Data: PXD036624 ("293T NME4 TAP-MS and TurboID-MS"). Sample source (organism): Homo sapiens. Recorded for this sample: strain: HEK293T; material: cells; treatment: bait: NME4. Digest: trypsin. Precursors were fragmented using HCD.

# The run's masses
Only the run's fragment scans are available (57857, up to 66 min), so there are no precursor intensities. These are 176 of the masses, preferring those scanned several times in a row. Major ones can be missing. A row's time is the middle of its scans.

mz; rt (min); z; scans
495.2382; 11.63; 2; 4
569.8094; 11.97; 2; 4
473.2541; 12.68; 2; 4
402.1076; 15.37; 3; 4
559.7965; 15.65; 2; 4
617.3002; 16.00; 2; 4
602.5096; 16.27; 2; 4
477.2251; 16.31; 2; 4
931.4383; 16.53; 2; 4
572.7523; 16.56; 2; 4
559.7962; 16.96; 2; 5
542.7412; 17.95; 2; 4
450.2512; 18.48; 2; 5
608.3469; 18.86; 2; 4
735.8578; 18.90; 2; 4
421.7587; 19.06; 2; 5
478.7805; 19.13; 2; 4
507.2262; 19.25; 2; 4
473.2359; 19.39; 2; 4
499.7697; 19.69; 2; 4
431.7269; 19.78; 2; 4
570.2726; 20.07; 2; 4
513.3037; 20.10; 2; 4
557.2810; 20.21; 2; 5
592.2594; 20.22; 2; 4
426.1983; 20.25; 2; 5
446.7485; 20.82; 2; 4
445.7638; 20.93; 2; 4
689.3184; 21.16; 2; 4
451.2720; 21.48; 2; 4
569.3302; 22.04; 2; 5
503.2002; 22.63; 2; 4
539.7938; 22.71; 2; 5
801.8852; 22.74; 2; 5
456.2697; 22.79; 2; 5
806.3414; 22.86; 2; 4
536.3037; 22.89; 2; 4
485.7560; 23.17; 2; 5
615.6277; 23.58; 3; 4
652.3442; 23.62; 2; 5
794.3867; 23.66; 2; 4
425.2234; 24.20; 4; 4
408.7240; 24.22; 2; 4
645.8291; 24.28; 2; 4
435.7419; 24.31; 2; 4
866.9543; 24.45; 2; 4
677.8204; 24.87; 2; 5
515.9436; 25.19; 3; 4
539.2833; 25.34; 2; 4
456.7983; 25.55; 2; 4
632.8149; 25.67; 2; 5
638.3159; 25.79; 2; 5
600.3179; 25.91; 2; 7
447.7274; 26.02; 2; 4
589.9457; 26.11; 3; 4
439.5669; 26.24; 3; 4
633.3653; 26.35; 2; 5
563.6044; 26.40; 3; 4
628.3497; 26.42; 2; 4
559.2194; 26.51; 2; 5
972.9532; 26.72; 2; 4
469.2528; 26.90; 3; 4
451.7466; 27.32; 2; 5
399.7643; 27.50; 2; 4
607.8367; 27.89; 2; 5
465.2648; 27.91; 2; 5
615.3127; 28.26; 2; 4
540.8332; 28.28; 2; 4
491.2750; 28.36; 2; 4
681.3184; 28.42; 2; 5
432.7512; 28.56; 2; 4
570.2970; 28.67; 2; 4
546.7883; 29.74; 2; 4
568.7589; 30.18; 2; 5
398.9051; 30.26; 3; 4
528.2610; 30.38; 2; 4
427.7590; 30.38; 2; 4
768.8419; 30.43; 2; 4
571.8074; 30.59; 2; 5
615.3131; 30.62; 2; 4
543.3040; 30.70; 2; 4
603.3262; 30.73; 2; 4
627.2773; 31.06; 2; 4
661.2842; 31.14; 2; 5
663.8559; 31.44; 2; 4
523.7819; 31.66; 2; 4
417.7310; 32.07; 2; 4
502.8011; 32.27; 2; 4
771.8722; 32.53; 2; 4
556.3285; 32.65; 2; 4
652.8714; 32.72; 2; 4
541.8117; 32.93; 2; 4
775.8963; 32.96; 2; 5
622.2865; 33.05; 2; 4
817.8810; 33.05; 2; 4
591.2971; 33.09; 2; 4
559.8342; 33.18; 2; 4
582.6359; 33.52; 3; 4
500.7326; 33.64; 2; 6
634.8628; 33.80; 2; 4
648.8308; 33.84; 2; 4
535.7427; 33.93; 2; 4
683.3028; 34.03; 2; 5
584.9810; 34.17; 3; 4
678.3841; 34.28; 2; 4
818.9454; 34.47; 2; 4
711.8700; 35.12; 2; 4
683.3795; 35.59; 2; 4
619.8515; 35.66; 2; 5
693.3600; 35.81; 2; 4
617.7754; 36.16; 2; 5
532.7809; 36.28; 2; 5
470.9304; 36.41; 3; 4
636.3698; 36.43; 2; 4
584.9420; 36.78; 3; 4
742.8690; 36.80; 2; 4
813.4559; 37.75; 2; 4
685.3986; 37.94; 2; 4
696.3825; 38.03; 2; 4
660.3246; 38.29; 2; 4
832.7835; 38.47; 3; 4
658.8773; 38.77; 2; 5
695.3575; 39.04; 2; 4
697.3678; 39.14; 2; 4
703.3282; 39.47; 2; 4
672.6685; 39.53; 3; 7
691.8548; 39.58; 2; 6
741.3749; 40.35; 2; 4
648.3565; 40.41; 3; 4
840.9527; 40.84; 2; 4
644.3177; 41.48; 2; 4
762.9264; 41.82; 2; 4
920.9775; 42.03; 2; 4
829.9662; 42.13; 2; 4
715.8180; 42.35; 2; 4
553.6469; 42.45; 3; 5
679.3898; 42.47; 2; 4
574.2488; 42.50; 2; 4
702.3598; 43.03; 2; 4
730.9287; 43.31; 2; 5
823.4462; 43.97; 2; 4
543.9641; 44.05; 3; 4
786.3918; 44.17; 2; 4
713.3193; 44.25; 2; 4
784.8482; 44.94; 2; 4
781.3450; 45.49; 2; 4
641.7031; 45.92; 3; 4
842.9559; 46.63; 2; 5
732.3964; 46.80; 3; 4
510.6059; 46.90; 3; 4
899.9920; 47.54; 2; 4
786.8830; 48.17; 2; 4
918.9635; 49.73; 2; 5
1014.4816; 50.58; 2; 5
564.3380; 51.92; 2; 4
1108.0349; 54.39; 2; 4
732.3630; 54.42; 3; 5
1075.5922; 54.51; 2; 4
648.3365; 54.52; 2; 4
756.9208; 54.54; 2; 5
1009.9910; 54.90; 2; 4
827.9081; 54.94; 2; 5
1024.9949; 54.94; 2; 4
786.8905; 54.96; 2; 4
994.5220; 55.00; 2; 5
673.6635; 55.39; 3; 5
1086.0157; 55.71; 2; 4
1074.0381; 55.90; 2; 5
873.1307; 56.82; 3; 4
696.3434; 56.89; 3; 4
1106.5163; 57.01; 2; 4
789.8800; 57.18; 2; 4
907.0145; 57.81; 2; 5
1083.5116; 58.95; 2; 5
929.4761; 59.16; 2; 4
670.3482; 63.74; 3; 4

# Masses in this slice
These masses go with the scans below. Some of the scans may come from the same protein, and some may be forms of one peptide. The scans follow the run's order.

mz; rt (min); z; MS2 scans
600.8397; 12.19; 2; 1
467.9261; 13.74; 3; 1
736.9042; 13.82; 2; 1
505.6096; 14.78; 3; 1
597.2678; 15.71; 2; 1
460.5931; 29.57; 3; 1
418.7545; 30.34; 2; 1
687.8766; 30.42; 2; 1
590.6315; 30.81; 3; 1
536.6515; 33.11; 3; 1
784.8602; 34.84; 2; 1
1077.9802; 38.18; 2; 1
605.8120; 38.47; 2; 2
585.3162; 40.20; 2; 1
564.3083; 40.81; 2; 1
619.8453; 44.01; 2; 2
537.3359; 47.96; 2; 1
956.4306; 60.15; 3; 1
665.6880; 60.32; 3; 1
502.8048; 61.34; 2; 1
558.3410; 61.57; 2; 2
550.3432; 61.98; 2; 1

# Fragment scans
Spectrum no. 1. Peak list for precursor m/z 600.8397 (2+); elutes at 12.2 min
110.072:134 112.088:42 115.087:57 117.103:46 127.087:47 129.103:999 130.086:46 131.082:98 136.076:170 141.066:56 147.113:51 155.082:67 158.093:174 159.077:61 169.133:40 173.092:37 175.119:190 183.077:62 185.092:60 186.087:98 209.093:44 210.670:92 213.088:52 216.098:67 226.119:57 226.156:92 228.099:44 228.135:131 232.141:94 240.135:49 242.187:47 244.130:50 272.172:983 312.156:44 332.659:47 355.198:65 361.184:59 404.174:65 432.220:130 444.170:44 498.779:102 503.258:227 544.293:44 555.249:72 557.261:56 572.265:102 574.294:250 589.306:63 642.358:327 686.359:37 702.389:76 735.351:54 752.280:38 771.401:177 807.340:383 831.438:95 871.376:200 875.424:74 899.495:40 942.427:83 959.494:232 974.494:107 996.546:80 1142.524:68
First choice: LKQELQAAGSR, 90%
Peak annotations:
110.072 134 ?
112.088 42 imm. R-NH3
115.087 57 ?
117.103 46 ?
127.087 47 ?
129.103 999 ?
130.086 46 ?
131.082 98 ?
136.076 170 ?
141.066 56 ?
147.113 51 ?
155.082 67 ?
158.093 174 y1-NH3+
159.077 61 ?
169.133 40 ?
173.092 37 ?
175.119 190 y1+
183.077 62 ?
185.092 60 ?
186.087 98 ?
209.093 44 ?
210.670 92 ?
213.088 52 ?
216.098 67 ?
226.119 57 ?
226.156 92 ?
228.099 44 ?
228.135 131 ?
232.141 94 ?
240.135 49 ?
242.187 47 b2+
244.130 50 ?
272.172 983 ?
312.156 44 ?
332.659 47 ?
355.198 65 ?
361.184 59 ?
404.174 65 ?
432.220 130 ?
444.170 44 ?
498.779 102 ?
503.258 227 ?
544.293 44 y10++
555.249 72 ?
557.261 56 ?
572.265 102 ?
574.294 250 ?
589.306 63 y6+
642.358 327 ?
686.359 37 ?
702.389 76 y7+
735.351 54 ?
752.280 38 ?
771.401 177 ?
807.340 383 ?
831.438 95 y8+
871.376 200 ?
875.424 74 ?
899.495 40 ?
942.427 83 ?
959.494 232 y9+
974.494 107 ?
996.546 80 ?
1142.524 68 ?

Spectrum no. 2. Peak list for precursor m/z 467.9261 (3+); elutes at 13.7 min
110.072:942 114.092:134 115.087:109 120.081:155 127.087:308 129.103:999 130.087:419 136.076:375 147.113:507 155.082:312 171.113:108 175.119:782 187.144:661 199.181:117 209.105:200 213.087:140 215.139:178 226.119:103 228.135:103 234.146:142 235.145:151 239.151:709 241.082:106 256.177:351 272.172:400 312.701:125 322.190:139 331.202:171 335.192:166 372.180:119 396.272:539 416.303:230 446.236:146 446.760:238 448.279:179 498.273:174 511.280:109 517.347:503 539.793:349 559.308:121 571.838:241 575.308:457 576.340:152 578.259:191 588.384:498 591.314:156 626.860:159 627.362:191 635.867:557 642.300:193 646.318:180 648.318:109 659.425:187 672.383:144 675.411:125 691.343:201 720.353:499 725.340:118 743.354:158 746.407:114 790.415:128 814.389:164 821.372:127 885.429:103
First choice: MQRPETAATLKR, 99%
Peak annotations:
110.072 942 ?
114.092 134 ?
115.087 109 ?
120.081 155 ?
127.087 308 ?
129.103 999 ?
130.087 419 ?
136.076 375 ?
147.113 507 ?
155.082 312 ?
171.113 108 ?
175.119 782 y1+
187.144 661 ?
199.181 117 ?
209.105 200 ?
213.087 140 ?
215.139 178 ?
226.119 103 ?
228.135 103 ?
234.146 142 ?
235.145 151 ?
239.151 709 ?
241.082 106 ?
256.177 351 ?
272.172 400 ?
312.701 125 ?
322.190 139 ?
331.202 171 ?
335.192 166 ?
372.180 119 b6++
396.272 539 ?
416.303 230 y3+
446.236 146 ?
446.760 238 ?
448.279 179 ?
498.273 174 ?
511.280 109 ?
517.347 503 y4+
539.793 349 ?
559.308 121 ?
571.838 241 y10++
575.308 457 ?
576.340 152 ?
578.259 191 ?
588.384 498 y5+
591.314 156 ?
626.860 159 y11-H2O++
627.362 191 y11-H2O++ iso1
635.867 557 y11++
642.300 193 b5+
646.318 180 ?
648.318 109 ?
659.425 187 y6+
672.383 144 ?
675.411 125 ?
691.343 201 ?
720.353 499 ?
725.340 118 b6-H2O+
743.354 158 b6+
746.407 114 ?
790.415 128 ?
814.389 164 b7+
821.372 127 ?
885.429 103 b8+

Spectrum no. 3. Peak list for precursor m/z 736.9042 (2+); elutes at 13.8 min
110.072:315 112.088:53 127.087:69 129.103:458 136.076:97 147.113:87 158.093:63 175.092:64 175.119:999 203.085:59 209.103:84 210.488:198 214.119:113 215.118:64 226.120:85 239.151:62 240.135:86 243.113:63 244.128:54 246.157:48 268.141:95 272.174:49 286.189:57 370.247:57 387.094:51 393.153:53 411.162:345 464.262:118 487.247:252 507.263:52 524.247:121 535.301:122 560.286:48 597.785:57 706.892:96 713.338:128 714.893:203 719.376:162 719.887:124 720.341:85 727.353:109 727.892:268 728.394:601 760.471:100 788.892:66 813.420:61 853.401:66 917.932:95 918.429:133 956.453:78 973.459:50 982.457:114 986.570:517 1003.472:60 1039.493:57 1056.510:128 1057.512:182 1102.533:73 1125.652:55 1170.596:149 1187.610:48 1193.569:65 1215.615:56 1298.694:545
Relative to scan 2, the neutral mass is about 71.04 Da heavier. Recurring here: that scan's y1+. Shifted by that mass: that scan's b5+ to 713.338 (b6+ here), b8+ to 956.453 (b9+ here).
First choice: AMQRPETAATLKR, 99%
Peak annotations:
110.072 315 ?
112.088 53 imm. R-NH3
127.087 69 ?
129.103 458 ?
136.076 97 ?
147.113 87 ?
158.093 63 y1-NH3+
175.092 64 a2+
175.119 999 y1+
203.085 59 b2+
209.103 84 ?
210.488 198 ?
214.119 113 ?
215.118 64 ?
226.120 85 internal-TAA-H2O
239.151 62 ?
240.135 86 ?
243.113 63 ?
244.128 54 internal-TAA
246.157 48 ?
268.141 95 ?
272.174 49 ?
286.189 57 y2-NH3+
370.247 57 ?
387.094 51 ?
393.153 53 ?
411.162 345 ?
464.262 118 ?
487.247 252 b4+
507.263 52 ?
524.247 121 ?
535.301 122 ?
560.286 48 ?
597.785 57 ?
706.892 96 ?
713.338 128 b6+
714.893 203 ?
719.376 162 ?
719.887 124 ?
720.341 85 ?
727.353 109 ?
727.892 268 parent-H2O++
728.394 601 parent-NH3++
760.471 100 y7+
788.892 66 ?
813.420 61 ?
853.401 66 ?
917.932 95 ?
918.429 133 ?
956.453 78 b9+
973.459 50 ?
982.457 114 ?
986.570 517 y9+
1003.472 60 ?
1039.493 57 b10-H2O+
1056.510 128 ?
1057.512 182 b10+
1102.533 73 ?
1125.652 55 y10-NH3+
1170.596 149 b11+
1187.610 48 ?
1193.569 65 ?
1215.615 56 ?
1298.694 545 b12+

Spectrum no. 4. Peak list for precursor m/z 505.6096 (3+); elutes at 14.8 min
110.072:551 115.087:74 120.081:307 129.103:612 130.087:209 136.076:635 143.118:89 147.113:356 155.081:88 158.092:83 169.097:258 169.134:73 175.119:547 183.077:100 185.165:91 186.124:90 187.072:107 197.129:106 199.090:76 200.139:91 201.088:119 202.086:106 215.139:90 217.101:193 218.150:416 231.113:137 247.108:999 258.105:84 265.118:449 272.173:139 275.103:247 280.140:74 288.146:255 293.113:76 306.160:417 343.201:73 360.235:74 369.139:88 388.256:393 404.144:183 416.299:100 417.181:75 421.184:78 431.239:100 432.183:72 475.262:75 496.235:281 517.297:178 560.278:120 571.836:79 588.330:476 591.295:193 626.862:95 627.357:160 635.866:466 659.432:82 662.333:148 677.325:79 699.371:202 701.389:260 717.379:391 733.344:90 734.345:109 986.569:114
Relative to scan 2, the neutral mass is about 113.05 Da heavier. Recurring here: that scan's y1+, y3+, y6+, y10++ and y11++.
First choice: [Acetyl]-AMQRPETAATLKR, 80%; alternatively another sequence or form, 20%
Peak annotations:
110.072 551 ?
115.087 74 ?
120.081 307 ?
129.103 612 ?
130.087 209 ?
136.076 635 ?
143.118 89 ?
147.113 356 ?
155.081 88 ?
158.092 83 y1-NH3+
169.097 258 ?
169.134 73 ?
175.119 547 y1+
183.077 100 ?
185.165 91 ?
186.124 90 ?
187.072 107 ?
197.129 106 ?
199.090 76 ?
200.139 91 y3-NH3++
201.088 119 ?
202.086 106 ?
215.139 90 ?
217.101 193 a2+
218.150 416 ?
231.113 137 ?
247.108 999 ?
258.105 84 ?
265.118 449 ?
272.173 139 ?
275.103 247 ?
280.140 74 ?
288.146 255 ?
293.113 76 ?
306.160 417 ?
343.201 73 ?
360.235 74 ?
369.139 88 ?
388.256 393 ?
404.144 183 ?
416.299 100 y3+
417.181 75 ?
421.184 78 ?
431.239 100 ?
432.183 72 ?
475.262 75 ?
496.235 281 ?
517.297 178 ?
560.278 120 ?
571.836 79 y10++
588.330 476 ?
591.295 193 ?
626.862 95 y11-H2O++
627.357 160 y11-NH3++
635.866 466 y11++
659.432 82 y6+
662.333 148 b12-NH3++
677.325 79 ?
699.371 202 ?
701.389 260 y12++
717.379 391 ?
733.344 90 ?
734.345 109 ?
986.569 114 y9+

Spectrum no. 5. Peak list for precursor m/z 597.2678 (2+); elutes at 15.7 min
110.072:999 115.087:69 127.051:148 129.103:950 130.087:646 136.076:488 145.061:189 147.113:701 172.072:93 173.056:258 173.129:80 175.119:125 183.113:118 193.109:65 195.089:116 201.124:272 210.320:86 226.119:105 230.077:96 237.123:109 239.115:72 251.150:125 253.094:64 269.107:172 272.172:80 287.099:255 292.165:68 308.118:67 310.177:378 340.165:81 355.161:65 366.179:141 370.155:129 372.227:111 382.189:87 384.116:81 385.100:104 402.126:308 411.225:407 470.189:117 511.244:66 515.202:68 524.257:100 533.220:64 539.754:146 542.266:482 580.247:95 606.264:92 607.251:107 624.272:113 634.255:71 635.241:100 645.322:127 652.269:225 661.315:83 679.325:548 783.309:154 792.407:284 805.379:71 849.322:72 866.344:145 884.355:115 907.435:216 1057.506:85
First choice: DGNDLHMTYK, 99%
Peak annotations:
110.072 999 imm. H
115.087 69 ?
127.051 148 ?
129.103 950 y1-H2O+
130.087 646 y1-NH3+
136.076 488 imm. Y
145.061 189 a2+
147.113 701 y1+
172.072 93 internal-GN
173.056 258 b2+
173.129 80 ?
175.119 125 ?
183.113 118 ?
193.109 65 ?
195.089 116 ?
201.124 272 ?
210.320 86 ?
226.119 105 ?
230.077 96 internal-ND
237.123 109 ?
239.115 72 ?
251.150 125 internal-LH
253.094 64 ?
269.107 172 internal-HM
272.172 80 ?
287.099 255 b3+
292.165 68 y2-H2O+
308.118 67 ?
310.177 378 y2+
340.165 81 y5++
355.161 65 ?
366.179 141 internal-DLH
370.155 129 internal-HMT
372.227 111 ?
382.189 87 internal-LHM
384.116 81 b4-H2O+
385.100 104 b4-NH3+
402.126 308 b4+
411.225 407 y3+
470.189 117 ?
511.244 66 y8++
515.202 68 ?
524.257 100 y4-H2O+
533.220 64 internal-HMTY
539.754 146 y9++
542.266 482 y4+
580.247 95 ?
606.264 92 ?
607.251 107 ?
624.272 113 a6+
634.255 71 b6-H2O+
635.241 100 b6-NH3+
645.322 127 ?
652.269 225 b6+
661.315 83 y5-H2O+
679.325 548 y5+
783.309 154 b7+
792.407 284 y6+
805.379 71 ?
849.322 72 ?
866.344 145 b8-H2O+
884.355 115 b8+
907.435 216 y7+
1057.506 85 ?

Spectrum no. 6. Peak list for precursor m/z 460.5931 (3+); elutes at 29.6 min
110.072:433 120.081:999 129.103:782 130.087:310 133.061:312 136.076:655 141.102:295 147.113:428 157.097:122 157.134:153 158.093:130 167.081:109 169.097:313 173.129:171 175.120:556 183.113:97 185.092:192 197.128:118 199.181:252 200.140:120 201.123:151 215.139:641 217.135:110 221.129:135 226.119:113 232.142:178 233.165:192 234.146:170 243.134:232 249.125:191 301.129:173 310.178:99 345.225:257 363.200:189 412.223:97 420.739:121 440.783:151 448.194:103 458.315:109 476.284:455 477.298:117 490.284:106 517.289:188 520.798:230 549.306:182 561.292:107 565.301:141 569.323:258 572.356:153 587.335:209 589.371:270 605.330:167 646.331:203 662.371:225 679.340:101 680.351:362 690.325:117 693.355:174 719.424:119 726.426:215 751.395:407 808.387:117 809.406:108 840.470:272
First choice: IEPSINHILSTR, 99%
Peak annotations:
110.072 433 imm. H
120.081 999 ?
129.103 782 ?
130.087 310 ?
133.061 312 ?
136.076 655 ?
141.102 295 ?
147.113 428 ?
157.097 122 ?
157.134 153 ?
158.093 130 y1-NH3+
167.081 109 ?
169.097 313 ?
173.129 171 ?
175.120 556 y1+
183.113 97 ?
185.092 192 ?
197.128 118 ?
199.181 252 ?
200.140 120 ?
201.123 151 ?
215.139 641 a2+
217.135 110 ?
221.129 135 ?
226.119 113 ?
232.142 178 ?
233.165 192 ?
234.146 170 ?
243.134 232 b2+
249.125 191 ?
301.129 173 ?
310.178 99 ?
345.225 257 ?
363.200 189 y3+
412.223 97 y7-NH3++
420.739 121 y7++
440.783 151 ?
448.194 103 ?
458.315 109 ?
476.284 455 y4+
477.298 117 ?
490.284 106 ?
517.289 188 ?
520.798 230 y9++
549.306 182 ?
561.292 107 ?
565.301 141 ?
569.323 258 y10++
572.356 153 ?
587.335 209 ?
589.371 270 y5+
605.330 167 ?
646.331 203 ?
662.371 225 ?
679.340 101 ?
680.351 362 ?
690.325 117 ?
693.355 174 ?
719.424 119 ?
726.426 215 y6+
751.395 407 ?
808.387 117 ?
809.406 108 ?
840.470 272 y7+

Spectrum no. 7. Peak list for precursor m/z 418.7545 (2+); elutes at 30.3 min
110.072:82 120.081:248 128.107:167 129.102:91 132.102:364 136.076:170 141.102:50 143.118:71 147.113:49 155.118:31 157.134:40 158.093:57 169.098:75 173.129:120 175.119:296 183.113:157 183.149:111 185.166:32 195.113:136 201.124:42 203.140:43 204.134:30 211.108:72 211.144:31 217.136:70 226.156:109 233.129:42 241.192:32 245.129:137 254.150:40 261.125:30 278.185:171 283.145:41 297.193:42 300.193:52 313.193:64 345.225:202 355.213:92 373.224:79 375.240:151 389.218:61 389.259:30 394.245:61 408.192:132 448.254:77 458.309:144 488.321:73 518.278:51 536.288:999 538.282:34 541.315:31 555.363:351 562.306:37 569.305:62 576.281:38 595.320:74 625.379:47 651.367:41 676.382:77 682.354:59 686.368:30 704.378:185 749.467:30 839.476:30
First choice: LKGYSIR, 55%; alternatively another sequence or form, 45%
Peak annotations:
110.072 82 ?
120.081 248 ?
128.107 167 ?
129.102 91 ?
132.102 364 ?
136.076 170 imm. Y
141.102 50 ?
143.118 71 ?
147.113 49 ?
155.118 31 ?
157.134 40 ?
158.093 57 y1-NH3+
169.098 75 ?
173.129 120 ?
175.119 296 y1+
183.113 157 ?
183.149 111 ?
185.166 32 ?
195.113 136 ?
201.124 42 ?
203.140 43 ?
204.134 30 ?
211.108 72 ?
211.144 31 ?
217.136 70 ?
226.156 109 ?
233.129 42 ?
241.192 32 ?
245.129 137 ?
254.150 40 ?
261.125 30 ?
278.185 171 ?
283.145 41 ?
297.193 42 ?
300.193 52 ?
313.193 64 ?
345.225 202 ?
355.213 92 ?
373.224 79 ?
375.240 151 y3+
389.218 61 ?
389.259 30 ?
394.245 61 ?
408.192 132 ?
448.254 77 ?
458.309 144 ?
488.321 73 ?
518.278 51 ?
536.288 999 ?
538.282 34 ?
541.315 31 ?
555.363 351 ?
562.306 37 ?
569.305 62 ?
576.281 38 ?
595.320 74 y5+
625.379 47 ?
651.367 41 ?
676.382 77 ?
682.354 59 ?
686.368 30 ?
704.378 185 ?
749.467 30 ?
839.476 30 ?

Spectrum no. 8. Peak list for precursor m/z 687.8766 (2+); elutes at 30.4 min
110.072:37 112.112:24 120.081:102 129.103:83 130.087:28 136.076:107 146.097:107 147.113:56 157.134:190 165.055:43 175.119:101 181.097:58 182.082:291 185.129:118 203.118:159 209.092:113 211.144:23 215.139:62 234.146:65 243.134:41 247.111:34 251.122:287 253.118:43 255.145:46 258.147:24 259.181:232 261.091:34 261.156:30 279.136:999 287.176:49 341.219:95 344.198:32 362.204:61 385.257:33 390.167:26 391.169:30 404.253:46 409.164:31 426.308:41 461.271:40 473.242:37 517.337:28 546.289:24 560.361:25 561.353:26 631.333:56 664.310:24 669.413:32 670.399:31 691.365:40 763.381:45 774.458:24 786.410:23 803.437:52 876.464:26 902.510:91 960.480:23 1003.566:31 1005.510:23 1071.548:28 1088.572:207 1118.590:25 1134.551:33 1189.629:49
First choice: [Delta:H(2)C(2)]-LFGEVTRPTNSK, 50%; alternatively another sequence or form, 50%
Peak annotations:
110.072 37 ?
112.112 24 a1+
120.081 102 imm. F
129.103 83 y1-H2O+
130.087 28 y1-NH3+
136.076 107 ?
146.097 107 ?
147.113 56 y1+
157.134 190 ?
165.055 43 ?
175.119 101 ?
181.097 58 ?
182.082 291 ?
185.129 118 ?
203.118 159 ?
209.092 113 ?
211.144 23 ?
215.139 62 ?
234.146 65 y2+
243.134 41 ?
247.111 34 ?
251.122 287 ?
253.118 43 ?
255.145 46 ?
258.147 24 ?
259.181 232 a2+
261.091 34 ?
261.156 30 ?
279.136 999 ?
287.176 49 b2+
341.219 95 ?
344.198 32 b3+
362.204 61 ?
385.257 33 ?
390.167 26 ?
391.169 30 ?
404.253 46 ?
409.164 31 ?
426.308 41 ?
461.271 40 ?
473.242 37 b4+
517.337 28 ?
546.289 24 y5+
560.361 25 ?
561.353 26 ?
631.333 56 ?
664.310 24 ?
669.413 32 ?
670.399 31 ?
691.365 40 ?
763.381 45 ?
774.458 24 ?
786.410 23 y7-NH3+
803.437 52 y7+
876.464 26 ?
902.510 91 y8+
960.480 23 ?
1003.566 31 ?
1005.510 23 ?
1071.548 28 y10-NH3+
1088.572 207 y10+
1118.590 25 ?
1134.551 33 ?
1189.629 49 ?

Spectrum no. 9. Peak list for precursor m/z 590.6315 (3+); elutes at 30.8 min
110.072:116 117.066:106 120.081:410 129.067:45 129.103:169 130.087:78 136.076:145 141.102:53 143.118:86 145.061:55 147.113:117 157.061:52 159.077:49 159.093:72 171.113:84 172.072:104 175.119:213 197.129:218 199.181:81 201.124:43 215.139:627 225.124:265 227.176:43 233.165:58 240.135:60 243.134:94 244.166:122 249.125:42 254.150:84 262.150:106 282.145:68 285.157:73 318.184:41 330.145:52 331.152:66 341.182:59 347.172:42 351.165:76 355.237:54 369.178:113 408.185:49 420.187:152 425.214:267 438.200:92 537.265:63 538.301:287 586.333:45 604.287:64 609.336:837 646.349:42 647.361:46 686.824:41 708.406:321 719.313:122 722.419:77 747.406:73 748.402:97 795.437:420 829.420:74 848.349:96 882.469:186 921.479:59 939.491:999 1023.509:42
First choice: GNLLWYGHQDSPQVR, 90%
Peak annotations:
110.072 116 imm. H
117.066 106 ?
120.081 410 ?
129.067 45 ?
129.103 169 ?
130.087 78 ?
136.076 145 imm. Y
141.102 53 ?
143.118 86 ?
145.061 55 ?
147.113 117 ?
157.061 52 ?
159.077 49 ?
159.093 72 imm. W
171.113 84 ?
172.072 104 b2+
175.119 213 y1+
197.129 218 ?
199.181 81 ?
201.124 43 ?
215.139 627 ?
225.124 265 ?
227.176 43 ?
233.165 58 ?
240.135 60 ?
243.134 94 ?
244.166 122 ?
249.125 42 ?
254.150 84 ?
262.150 106 ?
282.145 68 ?
285.157 73 b3+
318.184 41 ?
330.145 52 ?
331.152 66 ?
341.182 59 ?
347.172 42 ?
351.165 76 ?
355.237 54 ?
369.178 113 ?
408.185 49 ?
420.187 152 ?
425.214 267 ?
438.200 92 ?
537.265 63 ?
538.301 287 ?
586.333 45 y5+
604.287 64 ?
609.336 837 ?
646.349 42 ?
647.361 46 ?
686.824 41 y11++
708.406 321 ?
719.313 122 ?
722.419 77 ?
747.406 73 ?
748.402 97 ?
795.437 420 ?
829.420 74 y7+
848.349 96 ?
882.469 186 ?
921.479 59 ?
939.491 999 ?
1023.509 42 y9+
Further peaks fit a co-eluting peptide: ELGSSVALYSR, 2+, precursor 591.31. Ions: 243.134 b2+, 262.150 y2+, 425.214 y3+, 538.301 y4+, 609.336 y5+, 708.406 y6+, 795.437 y7+, 882.469 y8+, 939.491 y9+

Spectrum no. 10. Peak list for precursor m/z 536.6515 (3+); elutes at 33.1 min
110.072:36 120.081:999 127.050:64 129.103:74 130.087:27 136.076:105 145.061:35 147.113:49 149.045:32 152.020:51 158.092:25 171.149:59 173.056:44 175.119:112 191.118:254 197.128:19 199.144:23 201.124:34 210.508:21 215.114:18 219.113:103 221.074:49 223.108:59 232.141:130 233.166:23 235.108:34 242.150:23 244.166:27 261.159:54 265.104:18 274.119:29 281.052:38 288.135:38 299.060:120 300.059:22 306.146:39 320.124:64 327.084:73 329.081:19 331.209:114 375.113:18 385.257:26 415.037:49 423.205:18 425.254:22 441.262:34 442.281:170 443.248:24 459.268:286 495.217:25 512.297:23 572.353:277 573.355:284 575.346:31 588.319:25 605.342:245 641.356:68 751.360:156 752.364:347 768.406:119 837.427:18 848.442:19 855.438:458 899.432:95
First choice: VVKPPGQDLVVESLK, 90%
Peak annotations:
110.072 36 ?
120.081 999 ?
127.050 64 ?
129.103 74 y1-H2O+
130.087 27 y1-NH3+
136.076 105 ?
145.061 35 ?
147.113 49 y1+
149.045 32 ?
152.020 51 ?
158.092 25 ?
171.149 59 a2+
173.056 44 ?
175.119 112 ?
191.118 254 ?
197.128 19 ?
199.144 23 b2+
201.124 34 ?
210.508 21 ?
215.114 18 ?
219.113 103 ?
221.074 49 ?
223.108 59 ?
232.141 130 ?
233.166 23 ?
235.108 34 ?
242.150 23 ?
244.166 27 ?
261.159 54 ?
265.104 18 ?
274.119 29 ?
281.052 38 ?
288.135 38 ?
299.060 120 ?
300.059 22 ?
306.146 39 ?
320.124 64 ?
327.084 73 ?
329.081 19 ?
331.209 114 ?
375.113 18 ?
385.257 26 ?
415.037 49 ?
423.205 18 ?
425.254 22 ?
441.262 34 ?
442.281 170 ?
443.248 24 y8-NH3++
459.268 286 ?
495.217 25 ?
512.297 23 ?
572.353 277 ?
573.355 284 ?
575.346 31 y5+
588.319 25 ?
605.342 245 ?
641.356 68 y12++
751.360 156 ?
752.364 347 ?
768.406 119 ?
837.427 18 ?
848.442 19 ?
855.438 458 ?
899.432 95 ?
Further peaks fit a co-eluting peptide: AFSYYGPLR, 2+, precursor 537.28. Ions: 175.119 y1+, 219.113 b2+, 306.146 b3+, 385.257 y3+, 605.342 y5+, 768.406 y6+, 855.438 y7+, 899.432 b8+

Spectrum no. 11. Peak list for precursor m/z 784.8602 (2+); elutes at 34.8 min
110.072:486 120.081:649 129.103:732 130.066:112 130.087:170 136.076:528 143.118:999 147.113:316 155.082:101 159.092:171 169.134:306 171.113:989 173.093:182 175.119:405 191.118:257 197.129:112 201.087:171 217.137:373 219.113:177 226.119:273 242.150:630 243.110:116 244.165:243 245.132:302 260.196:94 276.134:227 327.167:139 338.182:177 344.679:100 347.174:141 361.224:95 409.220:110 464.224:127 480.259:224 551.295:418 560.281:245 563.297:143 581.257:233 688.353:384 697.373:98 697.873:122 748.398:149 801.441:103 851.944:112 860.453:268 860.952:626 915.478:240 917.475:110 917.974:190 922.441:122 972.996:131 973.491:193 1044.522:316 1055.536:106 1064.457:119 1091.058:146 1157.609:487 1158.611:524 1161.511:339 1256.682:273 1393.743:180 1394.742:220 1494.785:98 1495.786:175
First choice: LMYPDDDEAMLQK, 90%
Peak annotations:
110.072 486 ?
120.081 649 ?
129.103 732 y1-H2O+
130.066 112 ?
130.087 170 y1-NH3+
136.076 528 imm. Y
143.118 999 ?
147.113 316 y1+
155.082 101 ?
159.092 171 ?
169.134 306 ?
171.113 989 ?
173.093 182 ?
175.119 405 ?
191.118 257 ?
197.129 112 ?
201.087 171 ?
217.137 373 a2+
219.113 177 ?
226.119 273 ?
242.150 630 ?
243.110 116 ?
244.165 243 ?
245.132 302 b2+
260.196 94 ?
276.134 227 ?
327.167 139 ?
338.182 177 ?
344.679 100 ?
347.174 141 ?
361.224 95 ?
409.220 110 ?
464.224 127 ?
480.259 224 ?
551.295 418 ?
560.281 245 ?
563.297 143 ?
581.257 233 y10++
688.353 384 ?
697.373 98 ?
697.873 122 ?
748.398 149 ?
801.441 103 ?
851.944 112 ?
860.453 268 ?
860.952 626 ?
915.478 240 ?
917.475 110 ?
917.974 190 ?
922.441 122 ?
972.996 131 ?
973.491 193 ?
1044.522 316 ?
1055.536 106 ?
1064.457 119 y9+
1091.058 146 ?
1157.609 487 ?
1158.611 524 ?
1161.511 339 y10+
1256.682 273 ?
1393.743 180 ?
1394.742 220 ?
1494.785 98 ?
1495.786 175 ?
Further peaks fit a co-eluting peptide: AVAFQNPQTHVIENLHAAAYR, 3+, precursor 784.08. Ions: 171.113 b2+, 175.119 y1+, 242.150 b3+, 338.182 y2+, 409.220 y3+, 480.259 y4+, 551.295 y5+, 688.353 y6+, 801.441 y7+, 915.478 y8+, 1044.522 y9+, 1157.609 y10+, 1256.682 y11+, 1393.743 y12+, 1494.785 y13+

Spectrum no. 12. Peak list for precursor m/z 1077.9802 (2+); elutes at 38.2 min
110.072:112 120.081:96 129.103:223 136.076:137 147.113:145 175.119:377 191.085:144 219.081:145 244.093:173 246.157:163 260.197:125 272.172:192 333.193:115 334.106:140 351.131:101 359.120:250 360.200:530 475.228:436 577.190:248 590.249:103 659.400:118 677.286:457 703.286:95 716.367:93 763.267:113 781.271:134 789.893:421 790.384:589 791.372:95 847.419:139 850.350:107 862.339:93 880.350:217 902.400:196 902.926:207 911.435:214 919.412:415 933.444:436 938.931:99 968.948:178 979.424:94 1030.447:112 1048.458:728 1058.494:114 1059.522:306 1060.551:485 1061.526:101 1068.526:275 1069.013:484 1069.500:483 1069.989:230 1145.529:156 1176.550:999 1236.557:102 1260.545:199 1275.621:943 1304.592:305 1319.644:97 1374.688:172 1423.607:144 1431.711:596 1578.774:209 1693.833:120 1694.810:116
First choice: SMDQDFGVVKEEISDDNAR, 90%
Peak annotations:
110.072 112 ?
120.081 96 imm. F
129.103 223 ?
136.076 137 ?
147.113 145 ?
175.119 377 y1+
191.085 144 a2+
219.081 145 b2+
244.093 173 internal-DQ
246.157 163 y2+
260.197 125 ?
272.172 192 ?
333.193 115 ?
334.106 140 b3+
351.131 101 ?
359.120 250 internal-DQD
360.200 530 y3+
475.228 436 y4+
577.190 248 b5+
590.249 103 y5+
659.400 118 ?
677.286 457 y6+
703.286 95 ?
716.367 93 y13++
763.267 113 b7-H2O+
781.271 134 ?
789.893 421 y14++
790.384 589 ?
791.372 95 ?
847.419 139 ?
850.350 107 ?
862.339 93 b8-H2O+
880.350 217 b8+
902.400 196 ?
902.926 207 y16-NH3++
911.435 214 y16++
919.412 415 y8+
933.444 436 ?
938.931 99 ?
968.948 178 y17++
979.424 94 b9+
1030.447 112 y9-H2O+
1048.458 728 y9+
1058.494 114 ?
1059.522 306 ?
1060.551 485 ?
1061.526 101 ?
1068.526 275 ?
1069.013 484 ?
1069.500 483 ?
1069.989 230 ?
1145.529 156 ?
1176.550 999 y10+
1236.557 102 b11+
1260.545 199 ?
1275.621 943 y11+
1304.592 305 ?
1319.644 97 ?
1374.688 172 y12+
1423.607 144 ?
1431.711 596 y13+
1578.774 209 y14+
1693.833 120 ?
1694.810 116 ?

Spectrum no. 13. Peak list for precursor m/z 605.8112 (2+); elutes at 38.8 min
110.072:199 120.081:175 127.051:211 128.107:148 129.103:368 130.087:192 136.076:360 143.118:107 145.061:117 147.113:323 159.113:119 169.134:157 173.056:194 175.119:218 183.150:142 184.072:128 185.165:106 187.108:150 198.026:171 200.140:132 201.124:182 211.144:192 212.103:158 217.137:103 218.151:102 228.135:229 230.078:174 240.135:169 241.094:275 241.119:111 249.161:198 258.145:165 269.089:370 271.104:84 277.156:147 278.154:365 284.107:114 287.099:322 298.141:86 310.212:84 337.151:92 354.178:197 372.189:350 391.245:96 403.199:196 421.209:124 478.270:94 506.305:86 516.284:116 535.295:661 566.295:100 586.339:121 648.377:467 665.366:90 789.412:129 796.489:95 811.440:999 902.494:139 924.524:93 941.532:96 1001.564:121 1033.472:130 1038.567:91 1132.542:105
First choice: GDGGIYIGSIMK, 99%
Peak annotations:
110.072 199 ?
120.081 175 ?
127.051 211 ?
128.107 148 ?
129.103 368 y1-H2O+
130.087 192 y1-NH3+
136.076 360 imm. Y
143.118 107 ?
145.061 117 a2+
147.113 323 y1+
159.113 119 ?
169.134 157 ?
173.056 194 b2+
175.119 218 ?
183.150 142 ?
184.072 128 ?
185.165 106 ?
187.108 150 ?
198.026 171 ?
200.140 132 ?
201.124 182 ?
211.144 192 ?
212.103 158 ?
217.137 103 ?
218.151 102 ?
228.135 229 internal-GGI
230.078 174 b3+
240.135 169 internal-IGS-H2O
241.094 275 ?
241.119 111 ?
249.161 198 ?
258.145 165 internal-IGS
269.089 370 b4-H2O+
271.104 84 ?
277.156 147 ?
278.154 365 y2+
284.107 114 ?
287.099 322 b4+
298.141 86 ?
310.212 84 ?
337.151 92 ?
354.178 197 ?
372.189 350 ?
391.245 96 ?
403.199 196 ?
421.209 124 internal-YIGS
478.270 94 y4+
506.305 86 ?
516.284 116 ?
535.295 661 y5+
566.295 100 ?
586.339 121 ?
648.377 467 y6+
665.366 90 ?
789.412 129 ?
796.489 95 ?
811.440 999 y7+
902.494 139 ?
924.524 93 y8+
941.532 96 ?
1001.564 121 ?
1033.472 130 ?
1038.567 91 y10+
1132.542 105 ?

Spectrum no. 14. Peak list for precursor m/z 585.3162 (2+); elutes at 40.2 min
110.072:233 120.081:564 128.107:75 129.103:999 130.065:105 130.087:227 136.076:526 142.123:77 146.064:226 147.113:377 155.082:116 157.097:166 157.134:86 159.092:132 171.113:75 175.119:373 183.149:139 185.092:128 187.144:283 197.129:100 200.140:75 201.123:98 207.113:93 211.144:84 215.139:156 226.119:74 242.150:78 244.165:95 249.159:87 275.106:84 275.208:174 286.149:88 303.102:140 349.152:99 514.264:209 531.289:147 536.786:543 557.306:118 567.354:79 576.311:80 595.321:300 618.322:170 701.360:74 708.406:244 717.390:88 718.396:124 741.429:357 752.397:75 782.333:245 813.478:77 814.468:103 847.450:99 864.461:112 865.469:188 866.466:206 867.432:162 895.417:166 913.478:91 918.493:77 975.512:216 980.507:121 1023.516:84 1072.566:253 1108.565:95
First choice: PPGASENELKK, 99%
Peak annotations:
110.072 233 ?
120.081 564 ?
128.107 75 ?
129.103 999 y1-H2O+
130.065 105 ?
130.087 227 y1-NH3+
136.076 526 ?
142.123 77 ?
146.064 226 ?
147.113 377 y1+
155.082 116 ?
157.097 166 ?
157.134 86 ?
159.092 132 ?
171.113 75 ?
175.119 373 ?
183.149 139 ?
185.092 128 ?
187.144 283 ?
197.129 100 ?
200.140 75 ?
201.123 98 ?
207.113 93 ?
211.144 84 ?
215.139 156 ?
226.119 74 internal-PGA
242.150 78 ?
244.165 95 ?
249.159 87 ?
275.106 84 ?
275.208 174 y2+
286.149 88 ?
303.102 140 ?
349.152 99 ?
514.264 209 ?
531.289 147 ?
536.786 543 y10++
557.306 118 ?
567.354 79 ?
576.311 80 parent-H2O++
595.321 300 ?
618.322 170 ?
701.360 74 ?
708.406 244 ?
717.390 88 ?
718.396 124 ?
741.429 357 ?
752.397 75 ?
782.333 245 b8+
813.478 77 ?
814.468 103 ?
847.450 99 y7+
864.461 112 ?
865.469 188 ?
866.466 206 ?
867.432 162 ?
895.417 166 b9+
913.478 91 ?
918.493 77 y8+
975.512 216 y9+
980.507 121 ?
1023.516 84 b10+
1072.566 253 y10+
1108.565 95 ?

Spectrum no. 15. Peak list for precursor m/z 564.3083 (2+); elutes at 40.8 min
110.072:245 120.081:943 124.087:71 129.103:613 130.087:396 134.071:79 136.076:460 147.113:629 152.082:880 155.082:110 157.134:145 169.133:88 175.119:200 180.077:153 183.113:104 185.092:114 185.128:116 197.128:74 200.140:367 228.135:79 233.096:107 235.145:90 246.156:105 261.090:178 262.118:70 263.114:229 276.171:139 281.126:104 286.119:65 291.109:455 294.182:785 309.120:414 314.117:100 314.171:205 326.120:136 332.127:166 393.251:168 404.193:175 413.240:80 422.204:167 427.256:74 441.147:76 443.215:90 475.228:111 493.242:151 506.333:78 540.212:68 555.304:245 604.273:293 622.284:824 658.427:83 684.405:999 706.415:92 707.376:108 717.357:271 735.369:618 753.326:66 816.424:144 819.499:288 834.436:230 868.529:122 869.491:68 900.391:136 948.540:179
First choice: [Acetyl]-HELAEIVFK, 90%
Peak annotations:
110.072 245 imm. H
120.081 943 imm. F
124.087 71 ?
129.103 613 y1-H2O+
130.087 396 y1-NH3+
134.071 79 ?
136.076 460 ?
147.113 629 y1+
152.082 880 a1+
155.082 110 ?
157.134 145 internal-LA-CO
169.133 88 ?
175.119 200 ?
180.077 153 b1+
183.113 104 ?
185.092 114 ?
185.128 116 internal-LA
197.128 74 ?
200.140 367 ?
228.135 79 ?
233.096 107 ?
235.145 90 ?
246.156 105 ?
261.090 178 ?
262.118 70 ?
263.114 229 ?
276.171 139 y2-H2O+
281.126 104 a2+
286.119 65 ?
291.109 455 b2-H2O+
294.182 785 y2+
309.120 414 b2+
314.117 100 ?
314.171 205 internal-ELA
326.120 136 ?
332.127 166 ?
393.251 168 y3+
404.193 175 b3-H2O+
413.240 80 internal-AEIV
422.204 167 b3+
427.256 74 internal-LAEI
441.147 76 ?
443.215 90 internal-ELAE
475.228 111 b4-H2O+
493.242 151 b4+
506.333 78 y4+
540.212 68 ?
555.304 245 parent-H2O++
604.273 293 b5-H2O+
622.284 824 b5+
658.427 83 ?
684.405 999 ?
706.415 92 y6+
707.376 108 a6+
717.357 271 b6-H2O+
735.369 618 b6+
753.326 66 ?
816.424 144 b7-H2O+
819.499 288 y7+
834.436 230 b7+
868.529 122 ?
869.491 68 ?
900.391 136 ?
948.540 179 y8+

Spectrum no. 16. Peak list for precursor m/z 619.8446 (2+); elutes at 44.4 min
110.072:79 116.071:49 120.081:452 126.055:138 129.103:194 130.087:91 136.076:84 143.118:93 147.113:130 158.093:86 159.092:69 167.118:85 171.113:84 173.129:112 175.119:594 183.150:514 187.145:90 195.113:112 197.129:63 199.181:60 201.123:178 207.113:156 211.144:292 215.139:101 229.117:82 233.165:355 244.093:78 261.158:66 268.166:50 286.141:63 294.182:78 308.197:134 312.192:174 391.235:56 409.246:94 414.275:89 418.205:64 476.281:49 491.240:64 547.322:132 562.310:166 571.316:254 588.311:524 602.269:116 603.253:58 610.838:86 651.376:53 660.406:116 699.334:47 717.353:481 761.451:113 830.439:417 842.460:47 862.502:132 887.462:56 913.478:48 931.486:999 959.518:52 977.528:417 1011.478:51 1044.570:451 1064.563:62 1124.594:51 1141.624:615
First choice: PPLTLEGIQDR, 99%
Peak annotations:
110.072 79 ?
116.071 49 ?
120.081 452 ?
126.055 138 ?
129.103 194 ?
130.087 91 ?
136.076 84 ?
143.118 93 internal-GI-CO
147.113 130 ?
158.093 86 y1-NH3+
159.092 69 ?
167.118 85 a2+
171.113 84 internal-GI
173.129 112 ?
175.119 594 y1+
183.150 514 internal-PL-CO
187.145 90 internal-LT-CO
195.113 112 b2+
197.129 63 internal-LT-H2O
199.181 60 ?
201.123 178 ?
207.113 156 ?
211.144 292 internal-PL
215.139 101 internal-LT
229.117 82 ?
233.165 355 ?
244.093 78 internal-QD
261.158 66 ?
268.166 50 ?
286.141 63 ?
294.182 78 internal-PLT-H2O
308.197 134 b3+
312.192 174 internal-PLT
391.235 56 b4-H2O+
409.246 94 b4+
414.275 89 ?
418.205 64 y3+
476.281 49 ?
491.240 64 ?
547.322 132 ?
562.310 166 y10-H2O++
571.316 254 y10++
588.311 524 y5+
602.269 116 ?
603.253 58 ?
610.838 86 parent-H2O++
651.376 53 b6+
660.406 116 ?
699.334 47 ?
717.353 481 y6+
761.451 113 ?
830.439 417 y7+
842.460 47 ?
862.502 132 ?
887.462 56 ?
913.478 48 y8-H2O+
931.486 999 y8+
959.518 52 ?
977.528 417 ?
1011.478 51 ?
1044.570 451 y9+
1064.563 62 b10+
1124.594 51 y10-NH3+
1141.624 615 y10+

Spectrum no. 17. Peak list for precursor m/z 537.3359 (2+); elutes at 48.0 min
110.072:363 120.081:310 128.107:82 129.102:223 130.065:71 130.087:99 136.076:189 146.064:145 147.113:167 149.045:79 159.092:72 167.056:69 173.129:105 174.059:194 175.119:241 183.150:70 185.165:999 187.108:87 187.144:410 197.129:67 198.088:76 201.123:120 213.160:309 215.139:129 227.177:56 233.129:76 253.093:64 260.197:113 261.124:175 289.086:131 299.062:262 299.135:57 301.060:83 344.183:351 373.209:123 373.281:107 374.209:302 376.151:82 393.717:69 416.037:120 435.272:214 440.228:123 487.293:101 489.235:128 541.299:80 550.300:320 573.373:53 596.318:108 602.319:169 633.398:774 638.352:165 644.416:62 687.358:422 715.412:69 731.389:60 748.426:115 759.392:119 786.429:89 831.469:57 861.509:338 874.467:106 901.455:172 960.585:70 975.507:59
First choice: LVLDPYLLK, 99%
Peak annotations:
110.072 363 ?
120.081 310 ?
128.107 82 ?
129.102 223 y1-H2O+
130.065 71 ?
130.087 99 y1-NH3+
136.076 189 imm. Y
146.064 145 ?
147.113 167 y1+
149.045 79 ?
159.092 72 ?
167.056 69 ?
173.129 105 ?
174.059 194 ?
175.119 241 ?
183.150 70 ?
185.165 999 a2+
187.108 87 ?
187.144 410 ?
197.129 67 ?
198.088 76 ?
201.123 120 ?
213.160 309 b2+
215.139 129 ?
227.177 56 ?
233.129 76 ?
253.093 64 ?
260.197 113 y2+
261.124 175 ?
289.086 131 ?
299.062 262 ?
299.135 57 ?
301.060 83 ?
344.183 351 ?
373.209 123 ?
373.281 107 y3+
374.209 302 internal-PYL
376.151 82 internal-DPY
393.717 69 ?
416.037 120 ?
435.272 214 ?
440.228 123 ?
487.293 101 internal-PYLL
489.235 128 internal-LDPY
541.299 80 ?
550.300 320 ?
573.373 53 ?
596.318 108 ?
602.319 169 ?
633.398 774 y5+
638.352 165 ?
644.416 62 ?
687.358 422 ?
715.412 69 ?
731.389 60 ?
748.426 115 y6+
759.392 119 ?
786.429 89 ?
831.469 57 ?
861.509 338 y7+
874.467 106 ?
901.455 172 ?
960.585 70 y8+
975.507 59 ?

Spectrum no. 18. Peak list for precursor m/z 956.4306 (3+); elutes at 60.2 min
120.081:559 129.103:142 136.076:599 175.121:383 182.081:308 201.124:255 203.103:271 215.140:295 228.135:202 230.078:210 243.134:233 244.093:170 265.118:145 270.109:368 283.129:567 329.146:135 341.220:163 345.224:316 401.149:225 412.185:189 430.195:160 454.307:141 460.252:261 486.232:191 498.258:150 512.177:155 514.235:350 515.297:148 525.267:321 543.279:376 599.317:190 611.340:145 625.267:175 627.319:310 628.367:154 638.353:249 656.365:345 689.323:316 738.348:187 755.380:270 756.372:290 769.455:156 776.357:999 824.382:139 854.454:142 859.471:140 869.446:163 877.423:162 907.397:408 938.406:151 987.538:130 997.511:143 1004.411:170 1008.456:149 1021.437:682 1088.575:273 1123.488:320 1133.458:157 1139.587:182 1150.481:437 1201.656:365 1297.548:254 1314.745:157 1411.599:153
First choice: IEPGDMLLQVNDMNFENMSNDDAVR, 99%
Peak annotations:
120.081 559 imm. F
129.103 142 ?
136.076 599 ?
175.121 383 y1+
182.081 308 ?
201.124 255 ?
203.103 271 ?
215.140 295 a2+
228.135 202 ?
230.078 210 ?
243.134 233 b2+
244.093 170 ?
265.118 145 ?
270.109 368 internal-PGD
283.129 567 ?
329.146 135 internal-VND
341.220 163 internal-LQV
345.224 316 y3+
401.149 225 internal-PGDM
412.185 189 ?
430.195 160 ?
454.307 141 internal-LLQV
460.252 261 y4+
486.232 191 ?
498.258 150 ?
512.177 155 ?
514.235 350 internal-PGDML
515.297 148 ?
525.267 321 ?
543.279 376 ?
599.317 190 ?
611.340 145 ?
625.267 175 b6-H2O+
627.319 310 internal-PGDMLL
628.367 154 ?
638.353 249 ?
656.365 345 ?
689.323 316 y6+
738.348 187 b7-H2O+
755.380 270 ?
756.372 290 b7+
769.455 156 ?
776.357 999 y7+
824.382 139 ?
854.454 142 ?
859.471 140 ?
869.446 163 b8+
877.423 162 ?
907.397 408 y8+
938.406 151 ?
987.538 130 ?
997.511 143 b9+
1004.411 170 y9-NH3+
1008.456 149 ?
1021.437 682 y9+
1088.575 273 ?
1123.488 320 ?
1133.458 157 y10-NH3+
1139.587 182 ?
1150.481 437 y10+
1201.656 365 ?
1297.548 254 y11+
1314.745 157 ?
1411.599 153 y12+

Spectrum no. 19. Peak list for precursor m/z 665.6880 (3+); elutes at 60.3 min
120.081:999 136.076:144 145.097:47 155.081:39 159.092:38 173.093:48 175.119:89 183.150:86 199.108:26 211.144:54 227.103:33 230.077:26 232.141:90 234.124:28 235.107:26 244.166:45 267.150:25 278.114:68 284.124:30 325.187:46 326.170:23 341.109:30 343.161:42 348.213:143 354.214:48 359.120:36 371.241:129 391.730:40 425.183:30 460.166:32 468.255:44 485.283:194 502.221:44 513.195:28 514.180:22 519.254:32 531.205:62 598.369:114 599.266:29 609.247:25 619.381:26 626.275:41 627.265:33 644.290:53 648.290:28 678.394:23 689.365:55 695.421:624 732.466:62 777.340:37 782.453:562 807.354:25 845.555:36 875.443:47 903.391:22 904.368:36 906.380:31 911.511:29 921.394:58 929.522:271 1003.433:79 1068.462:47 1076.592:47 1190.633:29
First choice: LPPTPLLLFPEEEATN[Deamidated]GR, 95%
Peak annotations:
120.081 999 imm. F
136.076 144 ?
145.097 47 ?
155.081 39 ?
159.092 38 ?
173.093 48 ?
175.119 89 y1+
183.150 86 a2+
199.108 26 ?
211.144 54 b2+
227.103 33 ?
230.077 26 ?
232.141 90 y2+
234.124 28 ?
235.107 26 ?
244.166 45 ?
267.150 25 ?
278.114 68 ?
284.124 30 ?
325.187 46 ?
326.170 23 ?
341.109 30 ?
343.161 42 ?
348.213 143 ?
354.214 48 ?
359.120 36 ?
371.241 129 ?
391.730 40 ?
425.183 30 ?
460.166 32 ?
468.255 44 ?
485.283 194 ?
502.221 44 y9++
513.195 28 ?
514.180 22 ?
519.254 32 y5+
531.205 62 ?
598.369 114 ?
599.266 29 ?
609.247 25 ?
619.381 26 b6+
626.275 41 ?
627.265 33 ?
644.290 53 ?
648.290 28 y6+
678.394 23 ?
689.365 55 ?
695.421 624 ?
732.466 62 b7+
777.340 37 y7+
782.453 562 ?
807.354 25 ?
845.555 36 b8+
875.443 47 ?
903.391 22 ?
904.368 36 ?
906.380 31 y8+
911.511 29 ?
921.394 58 ?
929.522 271 ?
1003.433 79 y9+
1068.462 47 ?
1076.592 47 ?
1190.633 29 ?

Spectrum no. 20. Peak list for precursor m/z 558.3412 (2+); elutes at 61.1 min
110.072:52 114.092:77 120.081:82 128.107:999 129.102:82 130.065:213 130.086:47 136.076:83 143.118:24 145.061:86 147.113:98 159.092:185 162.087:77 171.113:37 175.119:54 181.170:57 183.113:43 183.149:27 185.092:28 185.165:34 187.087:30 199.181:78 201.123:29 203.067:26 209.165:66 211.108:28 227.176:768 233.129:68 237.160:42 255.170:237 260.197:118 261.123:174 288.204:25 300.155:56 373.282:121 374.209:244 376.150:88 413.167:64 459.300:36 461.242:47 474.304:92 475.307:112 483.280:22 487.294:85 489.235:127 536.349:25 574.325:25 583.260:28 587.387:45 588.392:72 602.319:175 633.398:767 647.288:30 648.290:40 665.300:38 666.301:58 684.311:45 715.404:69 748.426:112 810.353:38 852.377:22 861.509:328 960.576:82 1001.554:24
Compared with scan 17, this peptide measures about 42.01 Da heavier. Recurring here: scan 17's y1+, y2+, y3+, y5+, y6+, y7+ and y8+. Shifted by that mass: that scan's b2+ to 255.170.
First choice: [Acetyl]-LVLDPYLLK, 85%; alternatively another sequence or form, 15%
Peak annotations:
110.072 52 ?
114.092 77 ?
120.081 82 ?
128.107 999 a1+
129.102 82 y1-H2O+
130.065 213 ?
130.086 47 y1-NH3+
136.076 83 imm. Y
143.118 24 ?
145.061 86 ?
147.113 98 y1+
159.092 185 ?
162.087 77 ?
171.113 37 ?
175.119 54 ?
181.170 57 ?
183.113 43 ?
183.149 27 ?
185.092 28 ?
185.165 34 ?
187.087 30 ?
199.181 78 ?
201.123 29 ?
203.067 26 ?
209.165 66 ?
211.108 28 ?
227.176 768 a2+
233.129 68 internal-PY-CO
237.160 42 b2-H2O+
255.170 237 b2+
260.197 118 y2+
261.123 174 internal-PY
288.204 25 ?
300.155 56 ?
373.282 121 y3+
374.209 244 internal-PYL
376.150 88 internal-DPY
413.167 64 ?
459.300 36 ?
461.242 47 ?
474.304 92 ?
475.307 112 ?
483.280 22 b4+
487.294 85 internal-PYLL
489.235 127 internal-LDPY
536.349 25 y4+
574.325 25 ?
583.260 28 ?
587.387 45 ?
588.392 72 ?
602.319 175 ?
633.398 767 y5+
647.288 30 ?
648.290 40 ?
665.300 38 ?
666.301 58 ?
684.311 45 ?
715.404 69 ?
748.426 112 y6+
810.353 38 ?
852.377 22 ?
861.509 328 y7+
960.576 82 y8+
1001.554 24 ?

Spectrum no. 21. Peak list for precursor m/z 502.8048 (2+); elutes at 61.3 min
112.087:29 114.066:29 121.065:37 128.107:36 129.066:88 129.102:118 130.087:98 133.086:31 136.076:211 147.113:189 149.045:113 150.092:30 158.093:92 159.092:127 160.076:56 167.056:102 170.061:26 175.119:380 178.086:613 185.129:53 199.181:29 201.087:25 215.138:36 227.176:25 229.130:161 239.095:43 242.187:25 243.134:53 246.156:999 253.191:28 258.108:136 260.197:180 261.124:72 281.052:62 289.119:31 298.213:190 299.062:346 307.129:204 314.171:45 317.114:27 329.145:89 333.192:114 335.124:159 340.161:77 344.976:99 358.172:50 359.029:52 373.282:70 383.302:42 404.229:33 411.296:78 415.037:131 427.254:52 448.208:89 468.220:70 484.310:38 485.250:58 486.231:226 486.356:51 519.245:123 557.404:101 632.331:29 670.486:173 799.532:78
First choice: [Acetyl]-YELALILK, 90%
Peak annotations:
112.087 29 ?
114.066 29 ?
121.065 37 ?
128.107 36 ?
129.066 88 ?
129.102 118 y1-H2O+
130.087 98 y1-NH3+
133.086 31 ?
136.076 211 imm. Y
147.113 189 y1+
149.045 113 ?
150.092 30 ?
158.093 92 ?
159.092 127 ?
160.076 56 ?
167.056 102 ?
170.061 26 ?
175.119 380 ?
178.086 613 a1+
185.129 53 ?
199.181 29 ?
201.087 25 ?
215.138 36 ?
227.176 25 ?
229.130 161 ?
239.095 43 ?
242.187 25 y2-H2O+
243.134 53 ?
246.156 999 ?
253.191 28 ?
258.108 136 ?
260.197 180 y2+
261.124 72 ?
281.052 62 ?
289.119 31 ?
298.213 190 internal-LAL
299.062 346 ?
307.129 204 a2+
314.171 45 internal-ELA
317.114 27 b2-H2O+
329.145 89 ?
333.192 114 ?
335.124 159 b2+
340.161 77 ?
344.976 99 ?
358.172 50 ?
359.029 52 ?
373.282 70 y3+
383.302 42 ?
404.229 33 ?
411.296 78 internal-LALI
415.037 131 ?
427.254 52 internal-ELAL
448.208 89 b3+
468.220 70 ?
484.310 38 ?
485.250 58 ?
486.231 226 ?
486.356 51 ?
519.245 123 b4+
557.404 101 y5+
632.331 29 b5+
670.486 173 y6+
799.532 78 y7+

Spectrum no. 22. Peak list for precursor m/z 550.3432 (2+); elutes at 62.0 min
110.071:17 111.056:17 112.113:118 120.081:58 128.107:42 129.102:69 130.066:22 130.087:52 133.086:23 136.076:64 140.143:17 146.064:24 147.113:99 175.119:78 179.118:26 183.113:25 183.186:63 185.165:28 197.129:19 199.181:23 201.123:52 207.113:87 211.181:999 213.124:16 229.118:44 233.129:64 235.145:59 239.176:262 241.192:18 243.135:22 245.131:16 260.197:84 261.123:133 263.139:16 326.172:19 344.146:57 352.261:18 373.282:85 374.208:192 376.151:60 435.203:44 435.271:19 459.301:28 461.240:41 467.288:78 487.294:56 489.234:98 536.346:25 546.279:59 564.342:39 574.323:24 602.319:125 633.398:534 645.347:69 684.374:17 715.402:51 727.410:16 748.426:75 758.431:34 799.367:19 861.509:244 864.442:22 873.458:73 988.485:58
Compared with scan 17, this peptide measures about 26.01 Da heavier. Shared peaks include scan 17's y1+, y2+, y3+, y5+, y6+ and y7+. Moved by the same mass: scan 17's b2+ to 239.176.
First choice: [Delta:H(2)C(2)]-LVLDPYLLK, 85%; alternatively another sequence or form, 15%
Peak annotations:
110.071 17 ?
111.056 17 ?
112.113 118 a1+
120.081 58 ?
128.107 42 ?
129.102 69 y1-H2O+
130.066 22 ?
130.087 52 y1-NH3+
133.086 23 ?
136.076 64 imm. Y
140.143 17 ?
146.064 24 ?
147.113 99 y1+
175.119 78 ?
179.118 26 ?
183.113 25 ?
183.186 63 ?
185.165 28 ?
197.129 19 ?
199.181 23 ?
201.123 52 internal-LD-CO
207.113 87 ?
211.181 999 a2+
213.124 16 ?
229.118 44 internal-LD
233.129 64 internal-PY-CO
235.145 59 ?
239.176 262 b2+
241.192 18 ?
243.135 22 ?
245.131 16 ?
260.197 84 y2+
261.123 133 internal-PY
263.139 16 ?
326.172 19 internal-LDP
344.146 57 ?
352.261 18 b3+
373.282 85 y3+
374.208 192 internal-PYL
376.151 60 internal-DPY
435.203 44 ?
435.271 19 ?
459.301 28 ?
461.240 41 ?
467.288 78 b4+
487.294 56 internal-PYLL
489.234 98 internal-LDPY
536.346 25 y4+
546.279 59 ?
564.342 39 b5+
574.323 24 ?
602.319 125 ?
633.398 534 y5+
645.347 69 ?
684.374 17 ?
715.402 51 ?
727.410 16 b6+
748.426 75 y6+
758.431 34 ?
799.367 19 ?
861.509 244 y7+
864.442 22 ?
873.458 73 ?
988.485 58 ?

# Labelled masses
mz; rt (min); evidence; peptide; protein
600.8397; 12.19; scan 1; LKQELQAAGSR; KANK1
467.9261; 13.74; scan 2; MQRPETAATLKR; MRPS6
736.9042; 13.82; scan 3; AMQRPETAATLKR; MRPS6
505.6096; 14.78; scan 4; [Acetyl]-AMQRPETAATLKR (uncertain); MRPS6, if the peptide is right
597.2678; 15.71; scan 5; DGNDLHMTYK; DNAJA2
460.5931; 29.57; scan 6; IEPSINHILSTR; BUB1B
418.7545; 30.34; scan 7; LKGYSIR (uncertain); -
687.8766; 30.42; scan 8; [Delta:H(2)C(2)]-LFGEVTRPTNSK (uncertain); MRPS33, if the peptide is right
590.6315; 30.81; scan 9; GNLLWYGHQDSPQVR; HAUS5
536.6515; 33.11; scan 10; VVKPPGQDLVVESLK; CCDC138
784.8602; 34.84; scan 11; LMYPDDDEAMLQK; ANKLE2
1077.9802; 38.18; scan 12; SMDQDFGVVKEEISDDNAR; DVL2
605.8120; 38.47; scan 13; GDGGIYIGSIMK; DVL2 (or a close relative)
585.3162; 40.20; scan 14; PPGASENELKK; DNAJA2
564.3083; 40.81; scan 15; [Acetyl]-HELAEIVFK; MRPS17
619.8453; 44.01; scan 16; PPLTLEGIQDR; NDUFAB1
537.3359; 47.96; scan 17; LVLDPYLLK; MRPS17
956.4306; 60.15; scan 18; IEPGDMLLQVNDMNFENMSNDDAVR; DVL2
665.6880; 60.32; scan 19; LPPTPLLLFPEEEATN[Deamidated]GR; AUP1
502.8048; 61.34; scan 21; [Acetyl]-YELALILK; MRPS6
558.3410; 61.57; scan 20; [Acetyl]-LVLDPYLLK; MRPS17
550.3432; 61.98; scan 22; [Delta:H(2)C(2)]-LVLDPYLLK; MRPS17

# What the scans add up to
- Scans 2, 3 and 21: 3 peptides of Small ribosomal subunit protein bS6m (MRPS6, P82932). These scans cover residues 4-24 of its 125 residues. Scan 4 may belong here too.
- Scans 5 and 14: 2 peptides of DnaJ homolog subfamily A member 2 (DNAJA2, O60884). These scans cover residues 16-26 and 263-272 of its 412 residues.
- Scans 12, 13 and 18: 3 peptides of Segment polarity protein dishevelled homolog DVL-2 (DVL2, O14641). These scans cover residues 59-77, 290-301 and 311-335 of its 736 residues. 1 of the peptides could also come from a close relative.
- Scans 15, 17, 20 and 22: 2 peptides of Small ribosomal subunit protein uS17m (MRPS17, Q9Y2R5). These scans cover residues 33-41 and 79-87 of its 130 residues.